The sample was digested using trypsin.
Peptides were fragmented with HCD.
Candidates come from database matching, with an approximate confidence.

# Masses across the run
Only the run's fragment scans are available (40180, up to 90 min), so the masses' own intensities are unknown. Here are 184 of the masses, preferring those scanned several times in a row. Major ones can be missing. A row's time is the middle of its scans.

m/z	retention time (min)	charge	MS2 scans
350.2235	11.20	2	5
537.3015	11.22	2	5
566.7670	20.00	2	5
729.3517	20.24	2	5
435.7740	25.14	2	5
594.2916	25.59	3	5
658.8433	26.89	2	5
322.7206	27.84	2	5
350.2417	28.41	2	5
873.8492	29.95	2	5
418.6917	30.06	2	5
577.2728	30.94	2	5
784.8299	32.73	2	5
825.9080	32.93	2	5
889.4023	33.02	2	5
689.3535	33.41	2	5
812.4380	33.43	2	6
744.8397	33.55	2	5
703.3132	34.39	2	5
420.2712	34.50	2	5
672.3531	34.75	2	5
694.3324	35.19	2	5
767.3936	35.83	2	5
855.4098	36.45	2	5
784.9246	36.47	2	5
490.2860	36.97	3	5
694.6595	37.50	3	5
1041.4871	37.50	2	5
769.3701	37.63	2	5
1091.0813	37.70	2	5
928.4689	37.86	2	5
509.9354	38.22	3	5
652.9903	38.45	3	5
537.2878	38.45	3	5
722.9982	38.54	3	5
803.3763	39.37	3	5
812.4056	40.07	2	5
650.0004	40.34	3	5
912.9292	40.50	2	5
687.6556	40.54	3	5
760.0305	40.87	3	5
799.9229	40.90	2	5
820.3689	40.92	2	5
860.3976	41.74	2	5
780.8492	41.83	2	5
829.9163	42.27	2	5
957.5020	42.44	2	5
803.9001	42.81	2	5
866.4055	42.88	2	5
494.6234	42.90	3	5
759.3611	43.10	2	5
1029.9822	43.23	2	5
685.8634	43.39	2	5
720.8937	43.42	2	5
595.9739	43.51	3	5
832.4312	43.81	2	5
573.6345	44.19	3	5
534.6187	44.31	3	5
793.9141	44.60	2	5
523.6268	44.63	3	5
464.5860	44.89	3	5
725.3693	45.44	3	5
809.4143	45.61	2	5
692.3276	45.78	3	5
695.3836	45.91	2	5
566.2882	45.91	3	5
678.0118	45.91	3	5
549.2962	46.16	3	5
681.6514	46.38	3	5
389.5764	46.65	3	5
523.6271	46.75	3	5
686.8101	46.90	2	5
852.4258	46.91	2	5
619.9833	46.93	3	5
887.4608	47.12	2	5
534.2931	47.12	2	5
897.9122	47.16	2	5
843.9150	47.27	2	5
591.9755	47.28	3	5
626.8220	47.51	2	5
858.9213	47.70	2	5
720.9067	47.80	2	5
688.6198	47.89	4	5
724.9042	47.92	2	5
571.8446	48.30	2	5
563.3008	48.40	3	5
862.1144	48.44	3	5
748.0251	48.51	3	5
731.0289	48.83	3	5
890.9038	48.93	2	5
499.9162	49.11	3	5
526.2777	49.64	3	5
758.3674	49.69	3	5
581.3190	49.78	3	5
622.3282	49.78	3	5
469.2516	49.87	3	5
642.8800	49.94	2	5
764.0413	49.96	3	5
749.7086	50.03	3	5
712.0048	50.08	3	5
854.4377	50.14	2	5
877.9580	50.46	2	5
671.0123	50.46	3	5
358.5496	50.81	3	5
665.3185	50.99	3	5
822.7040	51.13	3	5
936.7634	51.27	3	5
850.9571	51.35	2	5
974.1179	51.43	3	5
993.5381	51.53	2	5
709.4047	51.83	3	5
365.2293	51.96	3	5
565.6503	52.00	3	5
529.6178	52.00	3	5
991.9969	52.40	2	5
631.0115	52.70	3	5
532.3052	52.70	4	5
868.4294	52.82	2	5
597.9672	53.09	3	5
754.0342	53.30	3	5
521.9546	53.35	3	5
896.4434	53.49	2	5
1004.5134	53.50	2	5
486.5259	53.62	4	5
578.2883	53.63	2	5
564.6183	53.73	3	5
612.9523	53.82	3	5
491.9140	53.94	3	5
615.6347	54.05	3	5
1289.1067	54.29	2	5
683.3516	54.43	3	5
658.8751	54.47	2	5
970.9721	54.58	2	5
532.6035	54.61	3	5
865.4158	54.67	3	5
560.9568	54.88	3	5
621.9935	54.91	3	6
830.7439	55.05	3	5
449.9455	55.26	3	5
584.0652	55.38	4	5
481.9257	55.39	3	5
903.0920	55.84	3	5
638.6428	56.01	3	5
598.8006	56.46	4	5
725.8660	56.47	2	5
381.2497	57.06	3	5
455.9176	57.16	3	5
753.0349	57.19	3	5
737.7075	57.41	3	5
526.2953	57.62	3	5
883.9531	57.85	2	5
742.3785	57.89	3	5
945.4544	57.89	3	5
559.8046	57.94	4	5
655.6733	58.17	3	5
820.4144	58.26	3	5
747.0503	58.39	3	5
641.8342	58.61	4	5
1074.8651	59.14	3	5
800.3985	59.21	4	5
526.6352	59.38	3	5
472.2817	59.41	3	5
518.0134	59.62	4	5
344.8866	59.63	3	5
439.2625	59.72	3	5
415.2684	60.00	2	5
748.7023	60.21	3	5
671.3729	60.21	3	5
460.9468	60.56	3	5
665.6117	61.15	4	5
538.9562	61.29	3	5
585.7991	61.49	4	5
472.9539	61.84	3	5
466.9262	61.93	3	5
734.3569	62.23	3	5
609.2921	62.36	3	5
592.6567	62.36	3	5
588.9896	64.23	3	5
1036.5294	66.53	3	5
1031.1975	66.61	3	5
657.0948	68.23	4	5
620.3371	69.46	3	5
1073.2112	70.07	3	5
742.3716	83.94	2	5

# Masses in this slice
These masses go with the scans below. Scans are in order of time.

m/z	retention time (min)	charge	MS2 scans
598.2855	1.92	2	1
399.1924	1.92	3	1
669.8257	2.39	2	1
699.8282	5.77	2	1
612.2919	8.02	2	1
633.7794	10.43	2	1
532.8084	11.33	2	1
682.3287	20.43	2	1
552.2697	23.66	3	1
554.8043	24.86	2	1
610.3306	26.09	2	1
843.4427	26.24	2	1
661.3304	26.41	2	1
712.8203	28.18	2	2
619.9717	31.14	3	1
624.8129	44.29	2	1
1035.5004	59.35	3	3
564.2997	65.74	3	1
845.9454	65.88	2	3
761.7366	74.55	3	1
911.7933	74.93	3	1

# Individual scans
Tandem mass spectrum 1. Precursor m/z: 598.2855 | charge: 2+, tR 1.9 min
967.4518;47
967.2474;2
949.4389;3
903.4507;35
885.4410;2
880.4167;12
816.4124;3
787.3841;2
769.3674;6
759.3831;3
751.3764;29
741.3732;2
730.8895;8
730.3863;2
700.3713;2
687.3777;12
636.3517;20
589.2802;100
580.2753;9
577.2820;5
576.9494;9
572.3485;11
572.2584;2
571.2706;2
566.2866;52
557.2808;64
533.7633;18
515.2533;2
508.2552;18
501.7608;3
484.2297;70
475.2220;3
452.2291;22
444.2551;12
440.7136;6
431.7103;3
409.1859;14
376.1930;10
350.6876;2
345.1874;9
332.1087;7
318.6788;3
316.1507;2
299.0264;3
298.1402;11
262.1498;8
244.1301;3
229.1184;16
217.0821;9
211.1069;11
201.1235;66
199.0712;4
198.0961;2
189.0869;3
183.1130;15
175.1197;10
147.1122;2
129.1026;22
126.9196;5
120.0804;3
Leading candidate: EVSEDKVM[+15.9949]SR (0.99)
Ions assigned: y(1)+ (175.1197) | y(2)+ (262.1498) | y(3)+ (409.1859) | y(4)+ (508.2552) | y(5)+ (636.3517) | y(5)++ (318.6788) | y(6)+ (751.3764) | y(6)++ (376.1930) | y(7)+ (880.4167) | y(7)++ (440.7136) | y(8)+ (967.4518) | y(8)++ (484.2297) | y(9)++ (533.7633) | b(2)+ (229.1184) | b(3)+ (316.1507) | b(7)+ (787.3841) | y(3)-CH4SO+ (345.1874) | y(4)-CH4SO+ (444.2551) | y(5)-CH4SO+ (572.3485) | y(6)-CH4SO+ (687.3777) | y(7)-H2O++ (431.7103) | y(8)-CH4SO+ (903.4507) | y(8)-H2O+ (949.4389) | y(8)-CH4SO++ (452.2291) | y(8)-H2O++ (475.2220) | y(9)-CH4SO++ (501.7608) | b(2)-H2O+ (211.1069) | b(3)-H2O+ (298.1402) | b(7)-H2O+ (769.3674) | a(2)+ (201.1235) | prec-CH4SO++ (566.2866) | prec-H2O++ (589.2802) | int SE-CO (189.0869) | int SE-H2O (199.0712) | int SE (217.0821) | int DK (244.1301) | int SED (332.1087)

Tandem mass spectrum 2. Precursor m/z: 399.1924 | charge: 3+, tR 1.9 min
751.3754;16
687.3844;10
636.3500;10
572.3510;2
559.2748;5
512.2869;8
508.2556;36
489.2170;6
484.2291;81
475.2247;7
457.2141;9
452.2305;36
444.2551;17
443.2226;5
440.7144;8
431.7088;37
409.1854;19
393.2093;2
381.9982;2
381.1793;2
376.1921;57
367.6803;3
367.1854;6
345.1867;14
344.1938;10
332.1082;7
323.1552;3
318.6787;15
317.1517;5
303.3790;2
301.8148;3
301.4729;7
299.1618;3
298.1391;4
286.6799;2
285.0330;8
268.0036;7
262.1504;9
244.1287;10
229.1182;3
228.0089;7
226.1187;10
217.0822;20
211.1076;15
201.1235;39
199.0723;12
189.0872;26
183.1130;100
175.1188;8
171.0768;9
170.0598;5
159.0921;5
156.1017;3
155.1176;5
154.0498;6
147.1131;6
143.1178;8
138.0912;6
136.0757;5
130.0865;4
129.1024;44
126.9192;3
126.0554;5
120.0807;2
Same neutral mass as scan 1, in a different charge state and at about the same time. Recurring here: scan 1's y(3)+, y(4)+, y(5)+, y(5)++, y(6)+, y(6)++, y(7)++ and y(8)++.
Leading candidate: EVSEDKVM[+15.9949]SR (0.99)
Ions assigned: y(1)+ (175.1188) | y(2)+ (262.1504) | y(3)+ (409.1854) | y(4)+ (508.2556) | y(5)+ (636.3500) | y(5)++ (318.6787) | y(6)+ (751.3754) | y(6)++ (376.1921) | y(7)++ (440.7144) | y(8)++ (484.2291) | y(8)+++ (323.1552) | b(2)+ (229.1182) | y(3)-CH4SO+ (345.1867) | y(4)-CH4SO+ (444.2551) | y(5)-CH4SO+ (572.3510) | y(5)-CH4SO++ (286.6799) | y(6)-CH4SO++ (344.1938) | y(6)-H2O++ (367.1854) | y(6)-NH3++ (367.6803) | y(7)-H2O++ (431.7088) | y(8)-CH4SO++ (452.2305) | y(8)-H2O++ (475.2247) | b(2)-H2O+ (211.1076) | b(3)-H2O+ (298.1391) | a(2)+ (201.1235) | int SE-CO (189.0872) | int SE-H2O (199.0723) | int SE (217.0822) | int DK (244.1287) | int SED (332.1082)

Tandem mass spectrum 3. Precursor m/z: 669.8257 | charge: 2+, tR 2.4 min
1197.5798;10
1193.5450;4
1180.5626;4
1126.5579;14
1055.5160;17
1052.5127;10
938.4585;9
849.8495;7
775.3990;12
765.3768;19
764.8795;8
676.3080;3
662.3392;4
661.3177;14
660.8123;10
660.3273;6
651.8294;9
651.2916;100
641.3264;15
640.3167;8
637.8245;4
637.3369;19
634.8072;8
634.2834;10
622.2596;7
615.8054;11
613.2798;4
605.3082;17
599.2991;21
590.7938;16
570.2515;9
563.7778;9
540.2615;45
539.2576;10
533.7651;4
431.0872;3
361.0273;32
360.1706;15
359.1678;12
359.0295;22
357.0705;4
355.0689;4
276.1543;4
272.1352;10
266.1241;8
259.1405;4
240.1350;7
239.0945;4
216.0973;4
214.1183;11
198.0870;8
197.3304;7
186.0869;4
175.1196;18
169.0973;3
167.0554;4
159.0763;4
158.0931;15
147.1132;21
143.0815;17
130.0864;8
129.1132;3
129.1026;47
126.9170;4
Leading candidate: ASGANYSFHKEK (0.99)
Ions assigned: y(1)+ (147.1132) | y(2)+ (276.1543) | y(6)+ (775.3990) | y(7)+ (938.4585) | y(8)+ (1052.5127) | y(10)+ (1180.5626) | y(10)++ (590.7938) | b(2)+ (159.0763) | b(3)+ (216.0973) | y(1)-H2O+ (129.1026) | y(1)-NH3+ (130.0864) | b(3)-H2O+ (198.0870) | prec-H2O++ (660.8123) | prec-NH3++ (661.3177)

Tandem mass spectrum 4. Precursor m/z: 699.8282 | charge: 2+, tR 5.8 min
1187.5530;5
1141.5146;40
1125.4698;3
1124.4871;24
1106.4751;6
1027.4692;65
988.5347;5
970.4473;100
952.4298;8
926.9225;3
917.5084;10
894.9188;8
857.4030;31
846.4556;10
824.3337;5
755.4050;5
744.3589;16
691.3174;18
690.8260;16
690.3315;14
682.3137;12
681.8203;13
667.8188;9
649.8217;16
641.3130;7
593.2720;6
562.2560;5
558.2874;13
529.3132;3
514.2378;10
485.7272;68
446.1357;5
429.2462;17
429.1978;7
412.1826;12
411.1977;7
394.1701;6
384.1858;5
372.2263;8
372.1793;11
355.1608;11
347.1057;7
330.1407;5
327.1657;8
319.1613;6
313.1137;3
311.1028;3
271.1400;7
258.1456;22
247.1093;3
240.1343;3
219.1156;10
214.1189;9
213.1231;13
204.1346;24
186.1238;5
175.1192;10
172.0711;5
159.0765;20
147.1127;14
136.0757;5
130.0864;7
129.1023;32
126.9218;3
Leading candidate: TGVNGP[+15.9949]P[+15.9949]GEEGPAGK (0.90)
Ions assigned: y(1)+ (147.1127) | y(2)+ (204.1346) | y(4)+ (372.2263) | y(5)+ (429.2462) | y(6)+ (558.2874) | y(8)+ (744.3589) | y(9)+ (857.4030) | y(10)+ (970.4473) | y(10)++ (485.7272) | y(11)+ (1027.4692) | y(11)++ (514.2378) | y(12)+ (1141.5146) | b(2)+ (159.0765) | b(3)+ (258.1456) | b(12)+ (1124.4871) | y(1)-H2O+ (129.1023) | y(1)-NH3+ (130.0864) | y(2)-H2O+ (186.1238) | y(10)-H2O+ (952.4298) | y(12)-H2O++ (562.2560) | b(3)-H2O+ (240.1343) | b(4)-NH3+ (355.1608) | b(5)-H2O+ (411.1977) | b(5)-NH3+ (412.1826) | b(9)-NH3+ (824.3337) | b(12)-H2O+ (1106.4751) | prec-H2O++ (690.8260) | prec-NH3++ (691.3174) | int NG (172.0711) | int VN (214.1189) | int GVN (271.1400) | int VNGP[+15.9949] (384.1858)

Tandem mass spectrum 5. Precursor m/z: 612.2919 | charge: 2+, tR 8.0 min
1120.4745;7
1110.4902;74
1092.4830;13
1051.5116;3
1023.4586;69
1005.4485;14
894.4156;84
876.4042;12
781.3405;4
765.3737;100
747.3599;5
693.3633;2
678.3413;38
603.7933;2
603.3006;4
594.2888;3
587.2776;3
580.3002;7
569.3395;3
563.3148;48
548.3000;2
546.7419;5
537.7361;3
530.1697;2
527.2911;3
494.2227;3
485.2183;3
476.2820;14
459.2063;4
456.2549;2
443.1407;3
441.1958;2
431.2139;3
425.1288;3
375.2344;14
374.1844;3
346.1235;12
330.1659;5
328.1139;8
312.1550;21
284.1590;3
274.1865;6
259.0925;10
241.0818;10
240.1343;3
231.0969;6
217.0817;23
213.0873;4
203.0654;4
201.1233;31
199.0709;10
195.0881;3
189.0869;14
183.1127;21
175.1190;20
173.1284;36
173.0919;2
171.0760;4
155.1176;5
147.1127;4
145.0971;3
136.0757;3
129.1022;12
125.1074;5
Leading candidate: LSEESDSTTVR (0.99)
Ions assigned: y(1)+ (175.1190) | y(2)+ (274.1865) | y(3)+ (375.2344) | y(4)+ (476.2820) | y(5)+ (563.3148) | y(6)+ (678.3413) | y(7)+ (765.3737) | y(8)+ (894.4156) | y(9)+ (1023.4586) | y(10)+ (1110.4902) | b(2)+ (201.1233) | b(3)+ (330.1659) | b(4)+ (459.2063) | y(7)-H2O+ (747.3599) | y(7)-H2O++ (374.1844) | y(8)-H2O+ (876.4042) | y(9)-H2O+ (1005.4485) | y(10)-H2O+ (1092.4830) | y(10)-H2O++ (546.7419) | b(2)-H2O+ (183.1127) | b(3)-H2O+ (312.1550) | b(4)-H2O+ (441.1958) | a(2)+ (173.1284) | a(4)+ (431.2139) | int ST-H2O (171.0760) | int ST (189.0869) | int SE-H2O (199.0709) | int SD (203.0654) | int SE (217.0817) | int EE-CO (231.0969) | int EE-H2O (241.0818) | int EE (259.0925) | int SEE-H2O (328.1139) | int SEE (346.1235)

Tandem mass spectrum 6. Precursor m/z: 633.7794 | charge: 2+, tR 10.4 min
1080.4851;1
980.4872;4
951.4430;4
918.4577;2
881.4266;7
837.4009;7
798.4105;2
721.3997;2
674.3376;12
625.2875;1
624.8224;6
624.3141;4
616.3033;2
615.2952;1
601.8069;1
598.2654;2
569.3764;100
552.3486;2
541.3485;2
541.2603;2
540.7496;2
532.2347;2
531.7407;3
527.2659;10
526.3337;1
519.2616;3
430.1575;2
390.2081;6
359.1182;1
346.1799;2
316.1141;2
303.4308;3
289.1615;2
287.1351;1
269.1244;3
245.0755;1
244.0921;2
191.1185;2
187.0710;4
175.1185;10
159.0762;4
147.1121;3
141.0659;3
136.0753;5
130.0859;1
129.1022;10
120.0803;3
Leading candidate: ADENYFHTNR (0.99)
Ions assigned: y(1)+ (175.1185) | y(2)+ (289.1615) | y(3)+ (390.2081) | y(4)+ (527.2659) | y(5)+ (674.3376) | y(6)+ (837.4009) | y(7)+ (951.4430) | y(8)+ (1080.4851) | y(8)++ (540.7496) | y(9)++ (598.2654) | b(2)+ (187.0710) | b(3)+ (316.1141) | b(4)+ (430.1575) | y(8)-H2O++ (531.7407) | y(8)-NH3++ (532.2347) | a(2)+ (159.0762) | int DEN (359.1182) | Imm-F (120.0803) | Imm-Y (136.0753)

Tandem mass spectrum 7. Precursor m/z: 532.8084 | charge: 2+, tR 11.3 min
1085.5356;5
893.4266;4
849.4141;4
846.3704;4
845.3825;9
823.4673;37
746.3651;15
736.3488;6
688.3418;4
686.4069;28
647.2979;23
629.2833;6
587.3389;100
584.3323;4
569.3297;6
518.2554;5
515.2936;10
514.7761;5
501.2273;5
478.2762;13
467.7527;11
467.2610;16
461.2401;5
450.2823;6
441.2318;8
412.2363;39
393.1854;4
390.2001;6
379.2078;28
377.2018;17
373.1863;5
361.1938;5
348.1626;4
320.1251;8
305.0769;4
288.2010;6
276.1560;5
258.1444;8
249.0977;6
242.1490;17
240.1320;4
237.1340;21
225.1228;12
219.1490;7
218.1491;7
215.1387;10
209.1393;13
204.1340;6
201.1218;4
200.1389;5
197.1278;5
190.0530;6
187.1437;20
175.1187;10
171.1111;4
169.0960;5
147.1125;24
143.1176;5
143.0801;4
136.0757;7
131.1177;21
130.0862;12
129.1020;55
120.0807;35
Leading candidate: LQHVPITEK (0.99)
Ions assigned: y(1)+ (147.1125) | y(2)+ (276.1560) | y(3)+ (377.2018) | y(5)+ (587.3389) | y(6)+ (686.4069) | y(7)+ (823.4673) | y(7)++ (412.2363) | b(2)+ (242.1490) | b(3)+ (379.2078) | b(4)+ (478.2762) | y(1)-H2O+ (129.1020) | y(1)-NH3+ (130.0862) | y(2)-H2O+ (258.1444) | y(4)-NH3++ (237.1340) | y(5)-H2O+ (569.3297) | y(8)-H2O++ (467.2610) | y(8)-NH3++ (467.7527) | b(2)-NH3+ (225.1228) | b(3)-H2O+ (361.1938) | a(4)+ (450.2823) | int IT-CO (187.1437) | int VP (197.1278) | int IT (215.1387) | int PITE (441.2318)

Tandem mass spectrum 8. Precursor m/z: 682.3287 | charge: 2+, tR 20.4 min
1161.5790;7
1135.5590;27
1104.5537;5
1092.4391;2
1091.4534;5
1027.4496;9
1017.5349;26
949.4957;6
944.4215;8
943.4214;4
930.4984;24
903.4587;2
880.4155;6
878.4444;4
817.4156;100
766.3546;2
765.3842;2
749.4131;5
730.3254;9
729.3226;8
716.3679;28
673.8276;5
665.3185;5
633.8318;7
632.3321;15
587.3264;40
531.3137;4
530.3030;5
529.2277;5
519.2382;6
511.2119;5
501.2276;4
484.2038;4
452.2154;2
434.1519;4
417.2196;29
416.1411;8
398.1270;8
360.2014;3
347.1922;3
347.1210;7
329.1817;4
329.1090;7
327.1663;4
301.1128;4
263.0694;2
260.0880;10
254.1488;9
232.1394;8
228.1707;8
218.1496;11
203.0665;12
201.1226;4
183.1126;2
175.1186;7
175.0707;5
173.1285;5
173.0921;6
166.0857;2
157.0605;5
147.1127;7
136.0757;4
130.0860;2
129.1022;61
Leading candidate: SDGSSITEGIGQGR (0.99)
Ions assigned: y(1)+ (175.1186) | y(2)+ (232.1394) | y(3)+ (360.2014) | y(4)+ (417.2196) | y(5)+ (530.3030) | y(6)+ (587.3264) | y(7)+ (716.3679) | y(8)+ (817.4156) | y(9)+ (930.4984) | y(10)+ (1017.5349) | y(11)+ (1104.5537) | y(12)+ (1161.5790) | b(2)+ (203.0665) | b(3)+ (260.0880) | b(4)+ (347.1210) | b(5)+ (434.1519) | b(4)-H2O+ (329.1090) | b(5)-H2O+ (416.1411) | b(6)-H2O+ (529.2277) | a(2)+ (175.0707) | int SI-CO (173.1285) | int SI-H2O (183.1126) | int SI (201.1226)
Probable second peptide in the scan: VKGEAEAFAIEAK/2 at m/z 681.87, with y(1)+ (147.1127) | y(2)+ (218.1496) | b(2)+ (228.1707) | y(3)+ (347.1922) | y(5)+ (531.3137) | y(7)+ (749.4131) | b(9)+ (903.4587) | y(9)+ (949.4957) | y(11)+ (1135.5590)

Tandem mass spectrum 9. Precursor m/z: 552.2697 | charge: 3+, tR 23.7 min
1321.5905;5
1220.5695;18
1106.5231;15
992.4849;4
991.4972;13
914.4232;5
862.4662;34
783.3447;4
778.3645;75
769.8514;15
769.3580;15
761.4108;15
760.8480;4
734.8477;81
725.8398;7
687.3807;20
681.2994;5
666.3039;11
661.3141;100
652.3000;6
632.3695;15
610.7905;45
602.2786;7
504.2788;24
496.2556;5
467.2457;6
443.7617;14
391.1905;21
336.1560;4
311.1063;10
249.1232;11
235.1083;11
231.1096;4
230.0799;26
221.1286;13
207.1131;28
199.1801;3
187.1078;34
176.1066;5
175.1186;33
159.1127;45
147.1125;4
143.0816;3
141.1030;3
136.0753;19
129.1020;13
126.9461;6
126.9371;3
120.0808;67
Leading candidate: VSFTNDETEKLTDR (0.99)
Ions assigned: y(1)+ (175.1186) | y(3)+ (391.1905) | y(4)+ (504.2788) | y(5)+ (632.3695) | y(6)+ (761.4108) | y(7)+ (862.4662) | y(8)+ (991.4972) | y(8)++ (496.2556) | y(9)+ (1106.5231) | y(10)+ (1220.5695) | y(10)++ (610.7905) | y(11)++ (661.3141) | y(12)++ (734.8477) | y(13)++ (778.3645) | b(2)+ (187.1078) | y(10)-NH3++ (602.2786) | y(11)-H2O++ (652.3000) | y(12)-H2O++ (725.8398) | y(13)-H2O++ (769.3580) | y(13)-NH3++ (769.8514) | a(2)+ (159.1127) | int SF-CO (207.1131) | int FT-CO (221.1286) | int SF (235.1083) | int FT (249.1232) | int SFT (336.1560) | Imm-F (120.0808)

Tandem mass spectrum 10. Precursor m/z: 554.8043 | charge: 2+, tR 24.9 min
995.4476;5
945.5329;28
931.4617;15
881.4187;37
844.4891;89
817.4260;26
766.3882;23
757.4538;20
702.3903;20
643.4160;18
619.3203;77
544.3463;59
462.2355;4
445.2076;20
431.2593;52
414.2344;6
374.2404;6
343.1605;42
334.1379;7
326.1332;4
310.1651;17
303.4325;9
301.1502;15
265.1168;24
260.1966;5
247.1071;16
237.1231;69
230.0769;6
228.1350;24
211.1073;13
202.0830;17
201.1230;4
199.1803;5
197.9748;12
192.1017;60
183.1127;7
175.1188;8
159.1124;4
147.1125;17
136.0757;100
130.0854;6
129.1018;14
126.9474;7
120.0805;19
Leading candidate: YTSNVIGNLK (0.99)
Ions assigned: y(1)+ (147.1125) | y(2)+ (260.1966) | y(3)+ (374.2404) | y(4)+ (431.2593) | y(5)+ (544.3463) | y(6)+ (643.4160) | y(7)+ (757.4538) | y(8)+ (844.4891) | y(9)+ (945.5329) | b(2)+ (265.1168) | y(1)-H2O+ (129.1018) | y(1)-NH3+ (130.0854) | y(4)-NH3+ (414.2344) | b(2)-H2O+ (247.1071) | b(3)-H2O+ (334.1379) | a(2)+ (237.1231) | int SN (202.0830) | int NL (228.1350) | int SNV (301.1502) | Imm-Y (136.0757)

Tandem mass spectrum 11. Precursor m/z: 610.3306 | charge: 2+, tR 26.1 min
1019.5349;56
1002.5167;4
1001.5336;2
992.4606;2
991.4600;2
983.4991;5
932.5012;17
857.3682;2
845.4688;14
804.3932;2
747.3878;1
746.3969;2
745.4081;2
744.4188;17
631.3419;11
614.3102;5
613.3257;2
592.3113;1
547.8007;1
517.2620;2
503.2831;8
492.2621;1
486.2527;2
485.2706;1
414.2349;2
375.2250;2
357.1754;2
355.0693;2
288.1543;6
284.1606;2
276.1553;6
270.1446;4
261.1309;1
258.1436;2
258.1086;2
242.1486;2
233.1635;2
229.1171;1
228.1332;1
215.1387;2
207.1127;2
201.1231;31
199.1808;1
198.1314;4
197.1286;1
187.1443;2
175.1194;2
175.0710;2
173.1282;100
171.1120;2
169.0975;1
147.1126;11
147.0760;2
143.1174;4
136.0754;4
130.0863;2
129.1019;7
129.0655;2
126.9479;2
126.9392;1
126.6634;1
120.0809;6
Leading candidate: SLSSTLQQVEK (0.99)
Ions assigned: y(1)+ (147.1126) | y(2)+ (276.1553) | y(3)+ (375.2250) | y(4)+ (503.2831) | y(5)+ (631.3419) | y(6)+ (744.4188) | y(7)+ (845.4688) | y(8)+ (932.5012) | y(9)+ (1019.5349) | b(2)+ (201.1231) | b(3)+ (288.1543) | y(1)-H2O+ (129.1019) | y(1)-NH3+ (130.0863) | y(2)-H2O+ (258.1436) | y(4)-H2O+ (485.2706) | y(4)-NH3+ (486.2527) | y(5)-H2O+ (613.3257) | y(5)-NH3+ (614.3102) | y(7)-H2O++ (414.2349) | y(9)-H2O+ (1001.5336) | y(9)-NH3+ (1002.5167) | b(3)-H2O+ (270.1446) | b(4)-H2O+ (357.1754) | a(2)+ (173.1282) | int SS-CO (147.0760) | int SS (175.0710) | int TL-CO (187.1443) | int TL-H2O (197.1286) | int TL (215.1387) | int QV (228.1332) | int VE (229.1171) | int LQ (242.1486)

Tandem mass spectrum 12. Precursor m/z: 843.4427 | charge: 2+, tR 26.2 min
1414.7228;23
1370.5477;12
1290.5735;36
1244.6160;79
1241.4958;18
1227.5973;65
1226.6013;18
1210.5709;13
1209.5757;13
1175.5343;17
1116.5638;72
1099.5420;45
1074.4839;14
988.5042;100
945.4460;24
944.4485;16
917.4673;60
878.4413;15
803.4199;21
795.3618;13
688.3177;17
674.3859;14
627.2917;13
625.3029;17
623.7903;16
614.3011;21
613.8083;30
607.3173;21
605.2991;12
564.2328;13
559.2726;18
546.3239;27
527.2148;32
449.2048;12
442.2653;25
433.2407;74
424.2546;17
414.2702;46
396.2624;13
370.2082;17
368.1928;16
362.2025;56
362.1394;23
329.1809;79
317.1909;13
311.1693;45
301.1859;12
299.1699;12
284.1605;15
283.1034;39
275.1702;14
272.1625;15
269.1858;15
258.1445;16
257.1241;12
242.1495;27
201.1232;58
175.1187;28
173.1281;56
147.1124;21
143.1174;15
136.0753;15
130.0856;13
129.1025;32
Leading candidate: SLAGIQQANEQIASQK (0.99)
Ions assigned: y(1)+ (147.1124) | y(2)+ (275.1702) | y(3)+ (362.2025) | y(4)+ (433.2407) | y(5)+ (546.3239) | y(6)+ (674.3859) | y(7)+ (803.4199) | y(8)+ (917.4673) | y(9)+ (988.5042) | y(10)+ (1116.5638) | y(11)+ (1244.6160) | y(13)+ (1414.7228) | b(2)+ (201.1232) | b(3)+ (272.1625) | b(4)+ (329.1809) | b(5)+ (442.2653) | y(1)-H2O+ (129.1025) | y(1)-NH3+ (130.0856) | y(2)-NH3+ (258.1445) | y(10)-NH3+ (1099.5420) | y(11)-H2O+ (1226.6013) | y(11)-NH3+ (1227.5973) | y(11)-H2O++ (613.8083) | y(11)-NH3++ (614.3011) | b(4)-H2O+ (311.1693) | b(5)-H2O+ (424.2546) | a(2)+ (173.1281) | a(4)+ (301.1859) | a(5)+ (414.2702) | int IQ (242.1495) | int QQ (257.1241) | int GIQ (299.1699) | int IQQ (370.2082)

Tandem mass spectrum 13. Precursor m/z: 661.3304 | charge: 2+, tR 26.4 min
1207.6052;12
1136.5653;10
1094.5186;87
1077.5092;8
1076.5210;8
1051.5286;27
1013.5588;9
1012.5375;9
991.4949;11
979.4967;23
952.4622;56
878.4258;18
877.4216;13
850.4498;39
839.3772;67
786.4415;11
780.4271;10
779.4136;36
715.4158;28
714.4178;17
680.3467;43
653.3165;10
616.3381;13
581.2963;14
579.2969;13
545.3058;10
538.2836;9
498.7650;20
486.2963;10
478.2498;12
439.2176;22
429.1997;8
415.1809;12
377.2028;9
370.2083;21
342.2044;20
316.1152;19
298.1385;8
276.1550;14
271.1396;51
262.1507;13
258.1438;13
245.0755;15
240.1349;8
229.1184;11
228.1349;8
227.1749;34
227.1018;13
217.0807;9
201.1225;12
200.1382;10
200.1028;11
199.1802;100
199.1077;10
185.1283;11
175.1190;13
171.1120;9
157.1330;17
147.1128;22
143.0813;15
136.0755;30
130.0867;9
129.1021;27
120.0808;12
Leading candidate: AAQVLGEDVYEK (0.90)
Ions assigned: y(1)+ (147.1128) | y(2)+ (276.1550) | y(3)+ (439.2176) | y(4)+ (538.2836) | y(5)+ (653.3165) | y(7)+ (839.3772) | y(8)+ (952.4622) | y(9)+ (1051.5286) | b(2)+ (143.0813) | b(3)+ (271.1396) | b(4)+ (370.2083) | y(1)-H2O+ (129.1021) | y(1)-NH3+ (130.0867) | y(2)-H2O+ (258.1438) | y(10)-H2O++ (581.2963) | int LGED (415.1809) | Imm-Y (136.0755)

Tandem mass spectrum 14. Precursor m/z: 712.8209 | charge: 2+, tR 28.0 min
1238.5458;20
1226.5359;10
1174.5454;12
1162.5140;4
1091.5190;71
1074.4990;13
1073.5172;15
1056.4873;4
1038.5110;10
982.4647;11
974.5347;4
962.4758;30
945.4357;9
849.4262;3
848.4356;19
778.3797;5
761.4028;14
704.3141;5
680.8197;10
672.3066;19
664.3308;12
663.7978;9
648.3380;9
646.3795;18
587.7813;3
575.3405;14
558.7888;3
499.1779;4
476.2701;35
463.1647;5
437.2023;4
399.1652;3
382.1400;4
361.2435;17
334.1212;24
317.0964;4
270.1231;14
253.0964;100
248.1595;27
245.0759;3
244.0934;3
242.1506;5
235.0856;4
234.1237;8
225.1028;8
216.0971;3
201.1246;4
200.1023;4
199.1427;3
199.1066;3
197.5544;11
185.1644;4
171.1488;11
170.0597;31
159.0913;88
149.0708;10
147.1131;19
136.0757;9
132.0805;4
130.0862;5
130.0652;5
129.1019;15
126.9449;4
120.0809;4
Leading candidate: WM[+15.9949]ENSDAVDLTK (0.99)
Ions assigned: y(1)+ (147.1131) | y(2)+ (248.1595) | y(3)+ (361.2435) | y(4)+ (476.2701) | y(5)+ (575.3405) | y(6)+ (646.3795) | y(7)+ (761.4028) | y(8)+ (848.4356) | y(9)+ (962.4758) | y(10)+ (1091.5190) | y(11)+ (1238.5458) | b(2)+ (334.1212) | b(3)+ (463.1647) | y(1)-H2O+ (129.1019) | y(1)-NH3+ (130.0862) | y(10)-H2O+ (1073.5172) | y(10)-NH3+ (1074.4990) | b(2)-CH4SO+ (270.1231) | b(3)-CH4SO+ (399.1652) | prec-CH4SO++ (680.8197) | prec-NH3++ (704.3141) | int EN-CO (216.0971) | int EN (244.0934) | Imm-W (159.0913)

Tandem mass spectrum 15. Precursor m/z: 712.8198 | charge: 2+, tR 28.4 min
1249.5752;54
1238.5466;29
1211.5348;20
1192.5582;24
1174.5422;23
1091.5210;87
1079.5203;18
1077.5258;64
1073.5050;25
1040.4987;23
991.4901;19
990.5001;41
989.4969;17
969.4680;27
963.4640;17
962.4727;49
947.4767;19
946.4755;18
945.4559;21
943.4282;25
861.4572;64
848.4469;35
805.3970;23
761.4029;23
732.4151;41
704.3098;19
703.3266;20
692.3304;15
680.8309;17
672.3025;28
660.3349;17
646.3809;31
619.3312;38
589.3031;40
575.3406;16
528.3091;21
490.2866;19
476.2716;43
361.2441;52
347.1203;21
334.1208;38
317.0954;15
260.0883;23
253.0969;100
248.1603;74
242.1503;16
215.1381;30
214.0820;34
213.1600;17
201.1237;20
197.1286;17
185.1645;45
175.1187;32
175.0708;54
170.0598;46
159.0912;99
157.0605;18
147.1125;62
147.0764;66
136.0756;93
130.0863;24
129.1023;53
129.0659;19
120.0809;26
The same precursor as scan 14 and at about the same time. Recurring here: scan 14's y(3)+, y(4)+, y(5)+, y(6)+, y(7)+, y(9)+, y(10)+ and y(11)+.
Leading candidate: WM[+15.9949]ENSDAVDLTK (0.99)
Ions assigned: y(1)+ (147.1125) | y(2)+ (248.1603) | y(3)+ (361.2441) | y(4)+ (476.2716) | y(5)+ (575.3406) | y(6)+ (646.3809) | y(7)+ (761.4029) | y(9)+ (962.4727) | y(10)+ (1091.5210) | y(11)+ (1238.5466) | b(2)+ (334.1208) | y(1)-H2O+ (129.1023) | y(1)-NH3+ (130.0863) | y(9)-NH3+ (945.4559) | y(10)-H2O+ (1073.5050) | prec-NH3++ (704.3098) | Imm-W (159.0912)

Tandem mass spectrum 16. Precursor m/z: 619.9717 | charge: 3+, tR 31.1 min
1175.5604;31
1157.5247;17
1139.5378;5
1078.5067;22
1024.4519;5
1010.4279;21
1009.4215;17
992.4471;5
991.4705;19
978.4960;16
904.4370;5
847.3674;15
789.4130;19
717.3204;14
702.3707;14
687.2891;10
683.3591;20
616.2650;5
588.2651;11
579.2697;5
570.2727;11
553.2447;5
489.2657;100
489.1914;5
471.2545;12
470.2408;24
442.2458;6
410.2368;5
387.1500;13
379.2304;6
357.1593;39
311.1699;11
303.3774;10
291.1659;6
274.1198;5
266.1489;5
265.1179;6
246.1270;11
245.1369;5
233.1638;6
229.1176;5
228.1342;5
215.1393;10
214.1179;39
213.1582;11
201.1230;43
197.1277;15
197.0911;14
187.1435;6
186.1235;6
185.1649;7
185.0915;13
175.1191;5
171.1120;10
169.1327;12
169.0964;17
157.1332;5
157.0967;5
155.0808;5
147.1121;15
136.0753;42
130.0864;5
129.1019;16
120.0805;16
Leading candidate: VNPVC[+57.0215]LPSSDSNVPTGSK (0.99)
Ions assigned: y(1)+ (147.1121) | y(3)+ (291.1659) | y(5)+ (489.2657) | y(5)++ (245.1369) | y(7)+ (702.3707) | y(8)+ (789.4130) | y(9)+ (904.4370) | y(10)+ (991.4705) | y(11)+ (1078.5067) | y(12)+ (1175.5604) | b(2)+ (214.1179) | b(3)+ (311.1699) | b(4)+ (410.2368) | b(5)+ (570.2727) | b(6)+ (683.3591) | y(1)-H2O+ (129.1019) | y(1)-NH3+ (130.0864) | y(5)-H2O+ (471.2545) | y(12)-H2O+ (1157.5247) | y(12)-H2O++ (579.2697) | b(2)-NH3+ (197.0911) | b(5)-NH3+ (553.2447) | a(2)+ (186.1235) | int PS-CO (157.0967) | int PV-CO (169.1327) | int PS (185.0915) | int PV (197.1277) | int C[+57.0215]L-CO (246.1270) | int C[+57.0215]L (274.1198) | int PVC[+57.0215] (357.1593) | int PSSD (387.1500) | int PVC[+57.0215]L (470.2408)

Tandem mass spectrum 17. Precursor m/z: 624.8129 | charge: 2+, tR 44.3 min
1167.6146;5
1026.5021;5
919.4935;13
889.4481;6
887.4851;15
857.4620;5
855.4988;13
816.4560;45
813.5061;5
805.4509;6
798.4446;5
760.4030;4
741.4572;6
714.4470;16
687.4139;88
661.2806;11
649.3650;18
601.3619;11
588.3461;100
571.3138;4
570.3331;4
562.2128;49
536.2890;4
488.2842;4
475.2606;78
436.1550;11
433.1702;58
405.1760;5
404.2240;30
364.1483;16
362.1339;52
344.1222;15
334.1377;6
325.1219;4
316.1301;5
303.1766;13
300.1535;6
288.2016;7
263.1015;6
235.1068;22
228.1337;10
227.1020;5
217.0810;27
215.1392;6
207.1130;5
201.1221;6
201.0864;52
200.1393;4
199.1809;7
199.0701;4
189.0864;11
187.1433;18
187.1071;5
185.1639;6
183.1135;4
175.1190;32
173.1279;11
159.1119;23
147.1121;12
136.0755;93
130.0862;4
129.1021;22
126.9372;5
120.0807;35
Leading candidate: [-17.0265]-QSYAEVLATQR (0.99)
Ions assigned: y(1)+ (175.1190) | y(2)+ (303.1766) | y(3)+ (404.2240) | y(4)+ (475.2606) | y(5)+ (588.3461) | y(6)+ (687.4139) | y(7)+ (816.4560) | y(8)+ (887.4851) | b(2)+ (199.0701) | b(3)+ (362.1339) | b(4)+ (433.1702) | b(5)+ (562.2128) | b(6)+ (661.2806) | y(5)-H2O+ (570.3331) | y(5)-NH3+ (571.3138) | y(7)-H2O+ (798.4446) | b(3)-H2O+ (344.1222) | a(3)+ (334.1377) | a(4)+ (405.1760) | int AE (201.0864) | int YA-CO (207.1130) | int YA (235.1068) | int AEV (300.1535) | int YAE (364.1483) | Imm-Y (136.0755)

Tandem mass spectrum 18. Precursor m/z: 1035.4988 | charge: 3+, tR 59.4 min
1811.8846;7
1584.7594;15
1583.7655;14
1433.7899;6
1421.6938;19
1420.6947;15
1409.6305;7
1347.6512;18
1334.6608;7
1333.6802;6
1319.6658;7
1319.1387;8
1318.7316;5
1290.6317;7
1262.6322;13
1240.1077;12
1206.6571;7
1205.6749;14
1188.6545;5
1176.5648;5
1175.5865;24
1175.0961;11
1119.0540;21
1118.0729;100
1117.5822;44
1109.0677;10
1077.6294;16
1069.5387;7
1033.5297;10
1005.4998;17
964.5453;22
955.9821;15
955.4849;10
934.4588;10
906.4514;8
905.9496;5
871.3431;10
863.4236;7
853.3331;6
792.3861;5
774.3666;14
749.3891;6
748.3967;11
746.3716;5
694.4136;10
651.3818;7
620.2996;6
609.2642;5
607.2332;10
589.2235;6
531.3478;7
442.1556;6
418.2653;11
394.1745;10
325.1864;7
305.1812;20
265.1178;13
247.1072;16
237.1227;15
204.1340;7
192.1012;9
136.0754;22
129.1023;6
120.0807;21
Leading candidate: YTFGGTEDPAGVVNIYSAGSLAADKNNSSAK (0.99)
Ions assigned: y(3)+ (305.1812) | y(6)+ (620.2996) | y(7)+ (748.3967) | y(8)+ (863.4236) | y(9)+ (934.4588) | y(10)+ (1005.4998) | y(13)+ (1262.6322) | y(14)+ (1333.6802) | y(15)+ (1420.6947) | y(16)+ (1583.7655) | y(16)++ (792.3861) | y(18)++ (905.9496) | y(19)++ (955.4849) | y(21)++ (1033.5297) | y(23)++ (1117.5822) | y(24)++ (1175.0961) | b(2)+ (265.1178) | b(8)+ (871.3431) | y(1)-H2O+ (129.1023) | y(23)-NH3++ (1109.0677) | b(2)-H2O+ (247.1072) | b(3)-H2O+ (394.1745) | b(6)-H2O+ (609.2642) | b(8)-H2O+ (853.3331) | a(2)+ (237.1227) | int PAGV (325.1864) | Imm-F (120.0807) | Imm-Y (136.0754) | y(18)++ M+1 (906.4514) | y(19)++ M+1 (955.9821) | y(15)+ M+1 (1421.6938) | y(16)+ M+1 (1584.7594)

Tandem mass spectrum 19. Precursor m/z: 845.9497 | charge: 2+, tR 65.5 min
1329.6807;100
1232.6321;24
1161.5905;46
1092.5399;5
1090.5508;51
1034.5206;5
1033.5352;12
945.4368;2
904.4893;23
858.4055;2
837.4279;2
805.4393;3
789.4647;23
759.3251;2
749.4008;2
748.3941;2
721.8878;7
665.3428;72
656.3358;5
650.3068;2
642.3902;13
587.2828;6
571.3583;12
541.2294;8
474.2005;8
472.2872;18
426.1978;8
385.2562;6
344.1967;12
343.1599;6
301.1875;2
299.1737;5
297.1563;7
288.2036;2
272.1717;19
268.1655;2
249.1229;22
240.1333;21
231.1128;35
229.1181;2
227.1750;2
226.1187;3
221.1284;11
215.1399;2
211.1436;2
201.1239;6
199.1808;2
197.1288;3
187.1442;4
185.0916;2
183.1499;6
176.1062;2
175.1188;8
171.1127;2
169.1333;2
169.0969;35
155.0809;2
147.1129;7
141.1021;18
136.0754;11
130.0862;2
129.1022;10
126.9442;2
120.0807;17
Leading candidate: FTIPAAGEDFAVSLPR (0.90)
Ions assigned: y(1)+ (175.1188) | y(2)+ (272.1717) | y(3)+ (385.2562) | y(4)+ (472.2872) | y(5)+ (571.3583) | y(6)+ (642.3902) | y(7)+ (789.4647) | y(8)+ (904.4893) | y(9)+ (1033.5352) | y(10)+ (1090.5508) | y(11)+ (1161.5905) | y(12)+ (1232.6321) | y(13)+ (1329.6807) | y(13)++ (665.3428) | y(14)++ (721.8878) | b(2)+ (249.1229) | y(13)-H2O++ (656.3358) | b(2)-H2O+ (231.1128) | b(3)-H2O+ (344.1967) | a(2)+ (221.1284) | prec-NH3++ (837.4279) | int PA-CO (141.1021) | int PA (169.0969) | int AV (171.1127) | int IP-CO (183.1499) | int TI-CO (187.1442) | int TI-H2O (197.1288) | int SL (201.1239) | int IP (211.1436) | int TI (215.1399) | int PAA (240.1333) | int PAAG (297.1563) | int PAAGE (426.1978) | int PAAGED (541.2294) | Imm-F (120.0807)

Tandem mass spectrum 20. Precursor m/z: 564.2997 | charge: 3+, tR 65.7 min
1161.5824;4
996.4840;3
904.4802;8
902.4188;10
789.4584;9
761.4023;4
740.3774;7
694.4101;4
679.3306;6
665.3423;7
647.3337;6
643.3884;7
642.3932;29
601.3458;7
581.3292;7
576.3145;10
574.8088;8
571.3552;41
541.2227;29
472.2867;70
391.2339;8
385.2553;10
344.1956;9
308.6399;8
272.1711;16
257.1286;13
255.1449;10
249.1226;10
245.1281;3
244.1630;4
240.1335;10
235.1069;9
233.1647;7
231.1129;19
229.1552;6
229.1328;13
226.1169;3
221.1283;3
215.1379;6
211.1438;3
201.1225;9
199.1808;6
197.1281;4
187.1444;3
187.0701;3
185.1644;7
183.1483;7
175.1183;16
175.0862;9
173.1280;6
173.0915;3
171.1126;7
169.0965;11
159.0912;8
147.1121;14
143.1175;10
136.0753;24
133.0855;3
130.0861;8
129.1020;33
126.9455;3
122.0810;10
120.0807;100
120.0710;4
The same neutral mass as scan 19, in a different charge state and at about the same time. Shared peaks include scan 19's y(3)+, y(4)+, y(5)+, y(6)+, y(7)+, y(8)+, y(11)+ and y(13)++.
Leading candidate: FTIPAAGEDFAVSLPR (0.99)
Ions assigned: y(1)+ (175.1183) | y(2)+ (272.1711) | y(3)+ (385.2553) | y(4)+ (472.2867) | y(5)+ (571.3552) | y(6)+ (642.3932) | y(7)+ (789.4584) | y(8)+ (904.4802) | y(11)+ (1161.5824) | y(13)++ (665.3423) | b(2)+ (249.1226) | b(9)+ (902.4188) | y(2)-NH3+ (255.1449) | b(2)-H2O+ (231.1129) | b(3)-H2O+ (344.1956) | a(2)+ (221.1283) | int AV-CO (143.1175) | int PA (169.0965) | int AV (171.1126) | int SL-CO (173.1280) | int IP-CO (183.1483) | int GE (187.0701) | int TI-CO (187.1444) | int TI-H2O (197.1281) | int SL (201.1225) | int IP (211.1438) | int TI (215.1379) | int PAA (240.1335) | int PAAGED (541.2227) | Imm-F (120.0807)

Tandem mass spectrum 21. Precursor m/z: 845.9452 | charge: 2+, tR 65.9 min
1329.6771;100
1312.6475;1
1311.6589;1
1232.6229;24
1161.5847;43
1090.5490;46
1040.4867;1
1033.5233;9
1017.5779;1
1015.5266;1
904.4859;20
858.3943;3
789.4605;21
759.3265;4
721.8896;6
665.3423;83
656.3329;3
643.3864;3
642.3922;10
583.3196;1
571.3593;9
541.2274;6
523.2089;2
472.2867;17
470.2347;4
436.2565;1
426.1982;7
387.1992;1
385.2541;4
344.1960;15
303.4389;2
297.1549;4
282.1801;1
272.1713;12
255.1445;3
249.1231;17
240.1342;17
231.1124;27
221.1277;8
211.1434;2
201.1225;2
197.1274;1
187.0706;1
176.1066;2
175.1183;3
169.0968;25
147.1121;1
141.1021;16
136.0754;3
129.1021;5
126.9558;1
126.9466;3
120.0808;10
The same neutral mass as scan 20, at another charge and at about the same time. Shared peaks include that scan's y(3)+, y(4)+, y(5)+, y(6)+, y(7)+, y(8)+, y(11)+ and y(13)++.
Leading candidate: FTIPAAGEDFAVSLPR (0.99)
Ions assigned: y(1)+ (175.1183) | y(2)+ (272.1713) | y(3)+ (385.2541) | y(4)+ (472.2867) | y(5)+ (571.3593) | y(6)+ (642.3922) | y(7)+ (789.4605) | y(8)+ (904.4859) | y(9)+ (1033.5233) | y(10)+ (1090.5490) | y(11)+ (1161.5847) | y(12)+ (1232.6229) | y(13)+ (1329.6771) | y(13)++ (665.3423) | y(14)++ (721.8896) | b(2)+ (249.1231) | y(2)-NH3+ (255.1445) | y(9)-H2O+ (1015.5266) | y(13)-H2O+ (1311.6589) | y(13)-NH3+ (1312.6475) | y(13)-H2O++ (656.3329) | b(2)-H2O+ (231.1124) | b(3)-H2O+ (344.1960) | b(6)-H2O+ (583.3196) | a(2)+ (221.1277) | int PA-CO (141.1021) | int PA (169.0968) | int GE (187.0706) | int SL (201.1225) | int IP (211.1434) | int PAA (240.1342) | int IPA (282.1801) | int PAAG (297.1549) | int PAAGE (426.1982) | int PAAGED (541.2274) | Imm-F (120.0808)

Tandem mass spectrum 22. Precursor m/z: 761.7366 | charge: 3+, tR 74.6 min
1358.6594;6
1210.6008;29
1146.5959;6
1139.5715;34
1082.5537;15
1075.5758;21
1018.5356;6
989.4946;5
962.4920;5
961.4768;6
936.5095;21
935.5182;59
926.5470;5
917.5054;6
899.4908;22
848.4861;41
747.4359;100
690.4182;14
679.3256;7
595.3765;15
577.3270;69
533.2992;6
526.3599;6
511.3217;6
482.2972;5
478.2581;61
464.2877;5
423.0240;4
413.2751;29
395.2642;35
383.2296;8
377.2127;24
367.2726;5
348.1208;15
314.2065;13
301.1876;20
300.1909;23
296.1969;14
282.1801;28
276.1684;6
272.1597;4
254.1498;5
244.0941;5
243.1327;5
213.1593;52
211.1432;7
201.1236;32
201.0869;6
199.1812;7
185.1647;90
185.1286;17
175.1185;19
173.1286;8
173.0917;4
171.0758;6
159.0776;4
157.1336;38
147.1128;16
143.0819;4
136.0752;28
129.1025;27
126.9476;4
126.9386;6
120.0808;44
Leading candidate: VISLLSLAEM[+15.9949]AGM[+15.9949]STGIVTTTR (0.99)
Ions assigned: y(1)+ (175.1185) | y(2)+ (276.1684) | y(3)+ (377.2127) | y(4)+ (478.2581) | y(5)+ (577.3270) | y(6)+ (690.4182) | y(7)+ (747.4359) | y(8)+ (848.4861) | y(9)+ (935.5182) | y(10)+ (1082.5537) | y(11)+ (1139.5715) | y(12)+ (1210.6008) | y(13)++ (679.3256) | b(2)+ (213.1593) | b(3)+ (300.1909) | b(4)+ (413.2751) | b(5)+ (526.3599) | b(9)+ (926.5470) | y(9)-H2O+ (917.5054) | y(11)-CH4SO+ (1075.5758) | b(3)-H2O+ (282.1801) | b(4)-H2O+ (395.2642) | b(6)-H2O+ (595.3765) | a(2)+ (185.1647) | int LA-CO (157.1336) | int TG (159.0776) | int AE-CO (173.0917) | int IS-CO (173.1286) | int LA (185.1286) | int AE (201.0869) | int IS (201.1236) | int SLA-H2O (254.1498) | int SLA (272.1597) | int ISL-H2O (296.1969) | int ISL (314.2065) | int AEM[+15.9949] (348.1208)

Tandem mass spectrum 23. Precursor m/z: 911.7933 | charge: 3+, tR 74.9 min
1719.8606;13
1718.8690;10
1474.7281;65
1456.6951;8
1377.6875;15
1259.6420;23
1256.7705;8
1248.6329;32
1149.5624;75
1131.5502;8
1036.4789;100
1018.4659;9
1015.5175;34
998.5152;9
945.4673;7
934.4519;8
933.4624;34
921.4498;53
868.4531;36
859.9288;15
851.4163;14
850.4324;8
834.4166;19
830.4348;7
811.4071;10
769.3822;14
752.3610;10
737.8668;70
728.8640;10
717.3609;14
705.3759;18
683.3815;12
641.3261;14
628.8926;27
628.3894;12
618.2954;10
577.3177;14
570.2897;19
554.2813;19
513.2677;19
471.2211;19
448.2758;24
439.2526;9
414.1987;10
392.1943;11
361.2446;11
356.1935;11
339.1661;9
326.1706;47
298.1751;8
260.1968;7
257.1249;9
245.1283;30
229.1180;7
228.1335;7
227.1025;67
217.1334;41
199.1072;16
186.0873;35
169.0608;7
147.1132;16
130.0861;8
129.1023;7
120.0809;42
Leading candidate: GQLDVQQVFPFPEVLDSEQESTLK (0.99)
Ions assigned: y(1)+ (147.1132) | y(2)+ (260.1968) | y(3)+ (361.2446) | y(4)+ (448.2758) | y(5)+ (577.3177) | y(6)+ (705.3759) | y(7)+ (834.4166) | y(8)+ (921.4498) | y(9)+ (1036.4789) | y(10)+ (1149.5624) | y(11)+ (1248.6329) | y(13)+ (1474.7281) | y(13)++ (737.8668) | y(14)++ (811.4071) | y(15)++ (859.9288) | y(16)++ (933.4624) | b(2)+ (186.0873) | b(4)+ (414.1987) | b(5)+ (513.2677) | b(6)+ (641.3261) | b(7)+ (769.3822) | b(8)+ (868.4531) | b(9)+ (1015.5175) | b(11)+ (1259.6420) | y(1)-H2O+ (129.1023) | y(1)-NH3+ (130.0861) | y(9)-H2O+ (1018.4659) | y(10)-H2O+ (1131.5502) | y(13)-H2O++ (728.8640) | b(2)-NH3+ (169.0608) | b(7)-NH3+ (752.3610) | int PE-CO (199.1072) | int FP-CO (217.1334) | int PE (227.1025) | int VQ (228.1335) | int LD (229.1180) | int FP (245.1283) | int QQ (257.1249) | int PEV (326.1706) | int VQQ (356.1935) | int FPF (392.1943) | int PEVL (439.2526) | int DVQQ (471.2211) | int PEVLD (554.2813) | int PFPEV (570.2897) | Imm-F (120.0809)

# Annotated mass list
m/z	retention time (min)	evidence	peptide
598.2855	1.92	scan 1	EVSEDKVM[+15.9949]SR
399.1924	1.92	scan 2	EVSEDKVM[+15.9949]SR
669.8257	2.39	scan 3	ASGANYSFHKEK
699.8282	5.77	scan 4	TGVNGP[+15.9949]P[+15.9949]GEEGPAGK
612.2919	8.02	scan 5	LSEESDSTTVR
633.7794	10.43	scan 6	ADENYFHTNR
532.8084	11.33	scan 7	LQHVPITEK
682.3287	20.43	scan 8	SDGSSITEGIGQGR
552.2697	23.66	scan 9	VSFTNDETEKLTDR
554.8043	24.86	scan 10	YTSNVIGNLK
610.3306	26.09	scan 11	SLSSTLQQVEK
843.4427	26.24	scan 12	SLAGIQQANEQIASQK
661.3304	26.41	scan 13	AAQVLGEDVYEK
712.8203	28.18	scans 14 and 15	WM[+15.9949]ENSDAVDLTK
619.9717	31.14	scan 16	VNPVC[+57.0215]LPSSDSNVPTGSK
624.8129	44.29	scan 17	[-17.0265]-QSYAEVLATQR
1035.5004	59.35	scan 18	YTFGGTEDPAGVVNIYSAGSLAADKNNSSAK
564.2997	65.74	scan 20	FTIPAAGEDFAVSLPR
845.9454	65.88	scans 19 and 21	FTIPAAGEDFAVSLPR
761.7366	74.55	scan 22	VISLLSLAEM[+15.9949]AGM[+15.9949]STGIVTTTR
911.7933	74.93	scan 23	GQLDVQQVFPFPEVLDSEQESTLK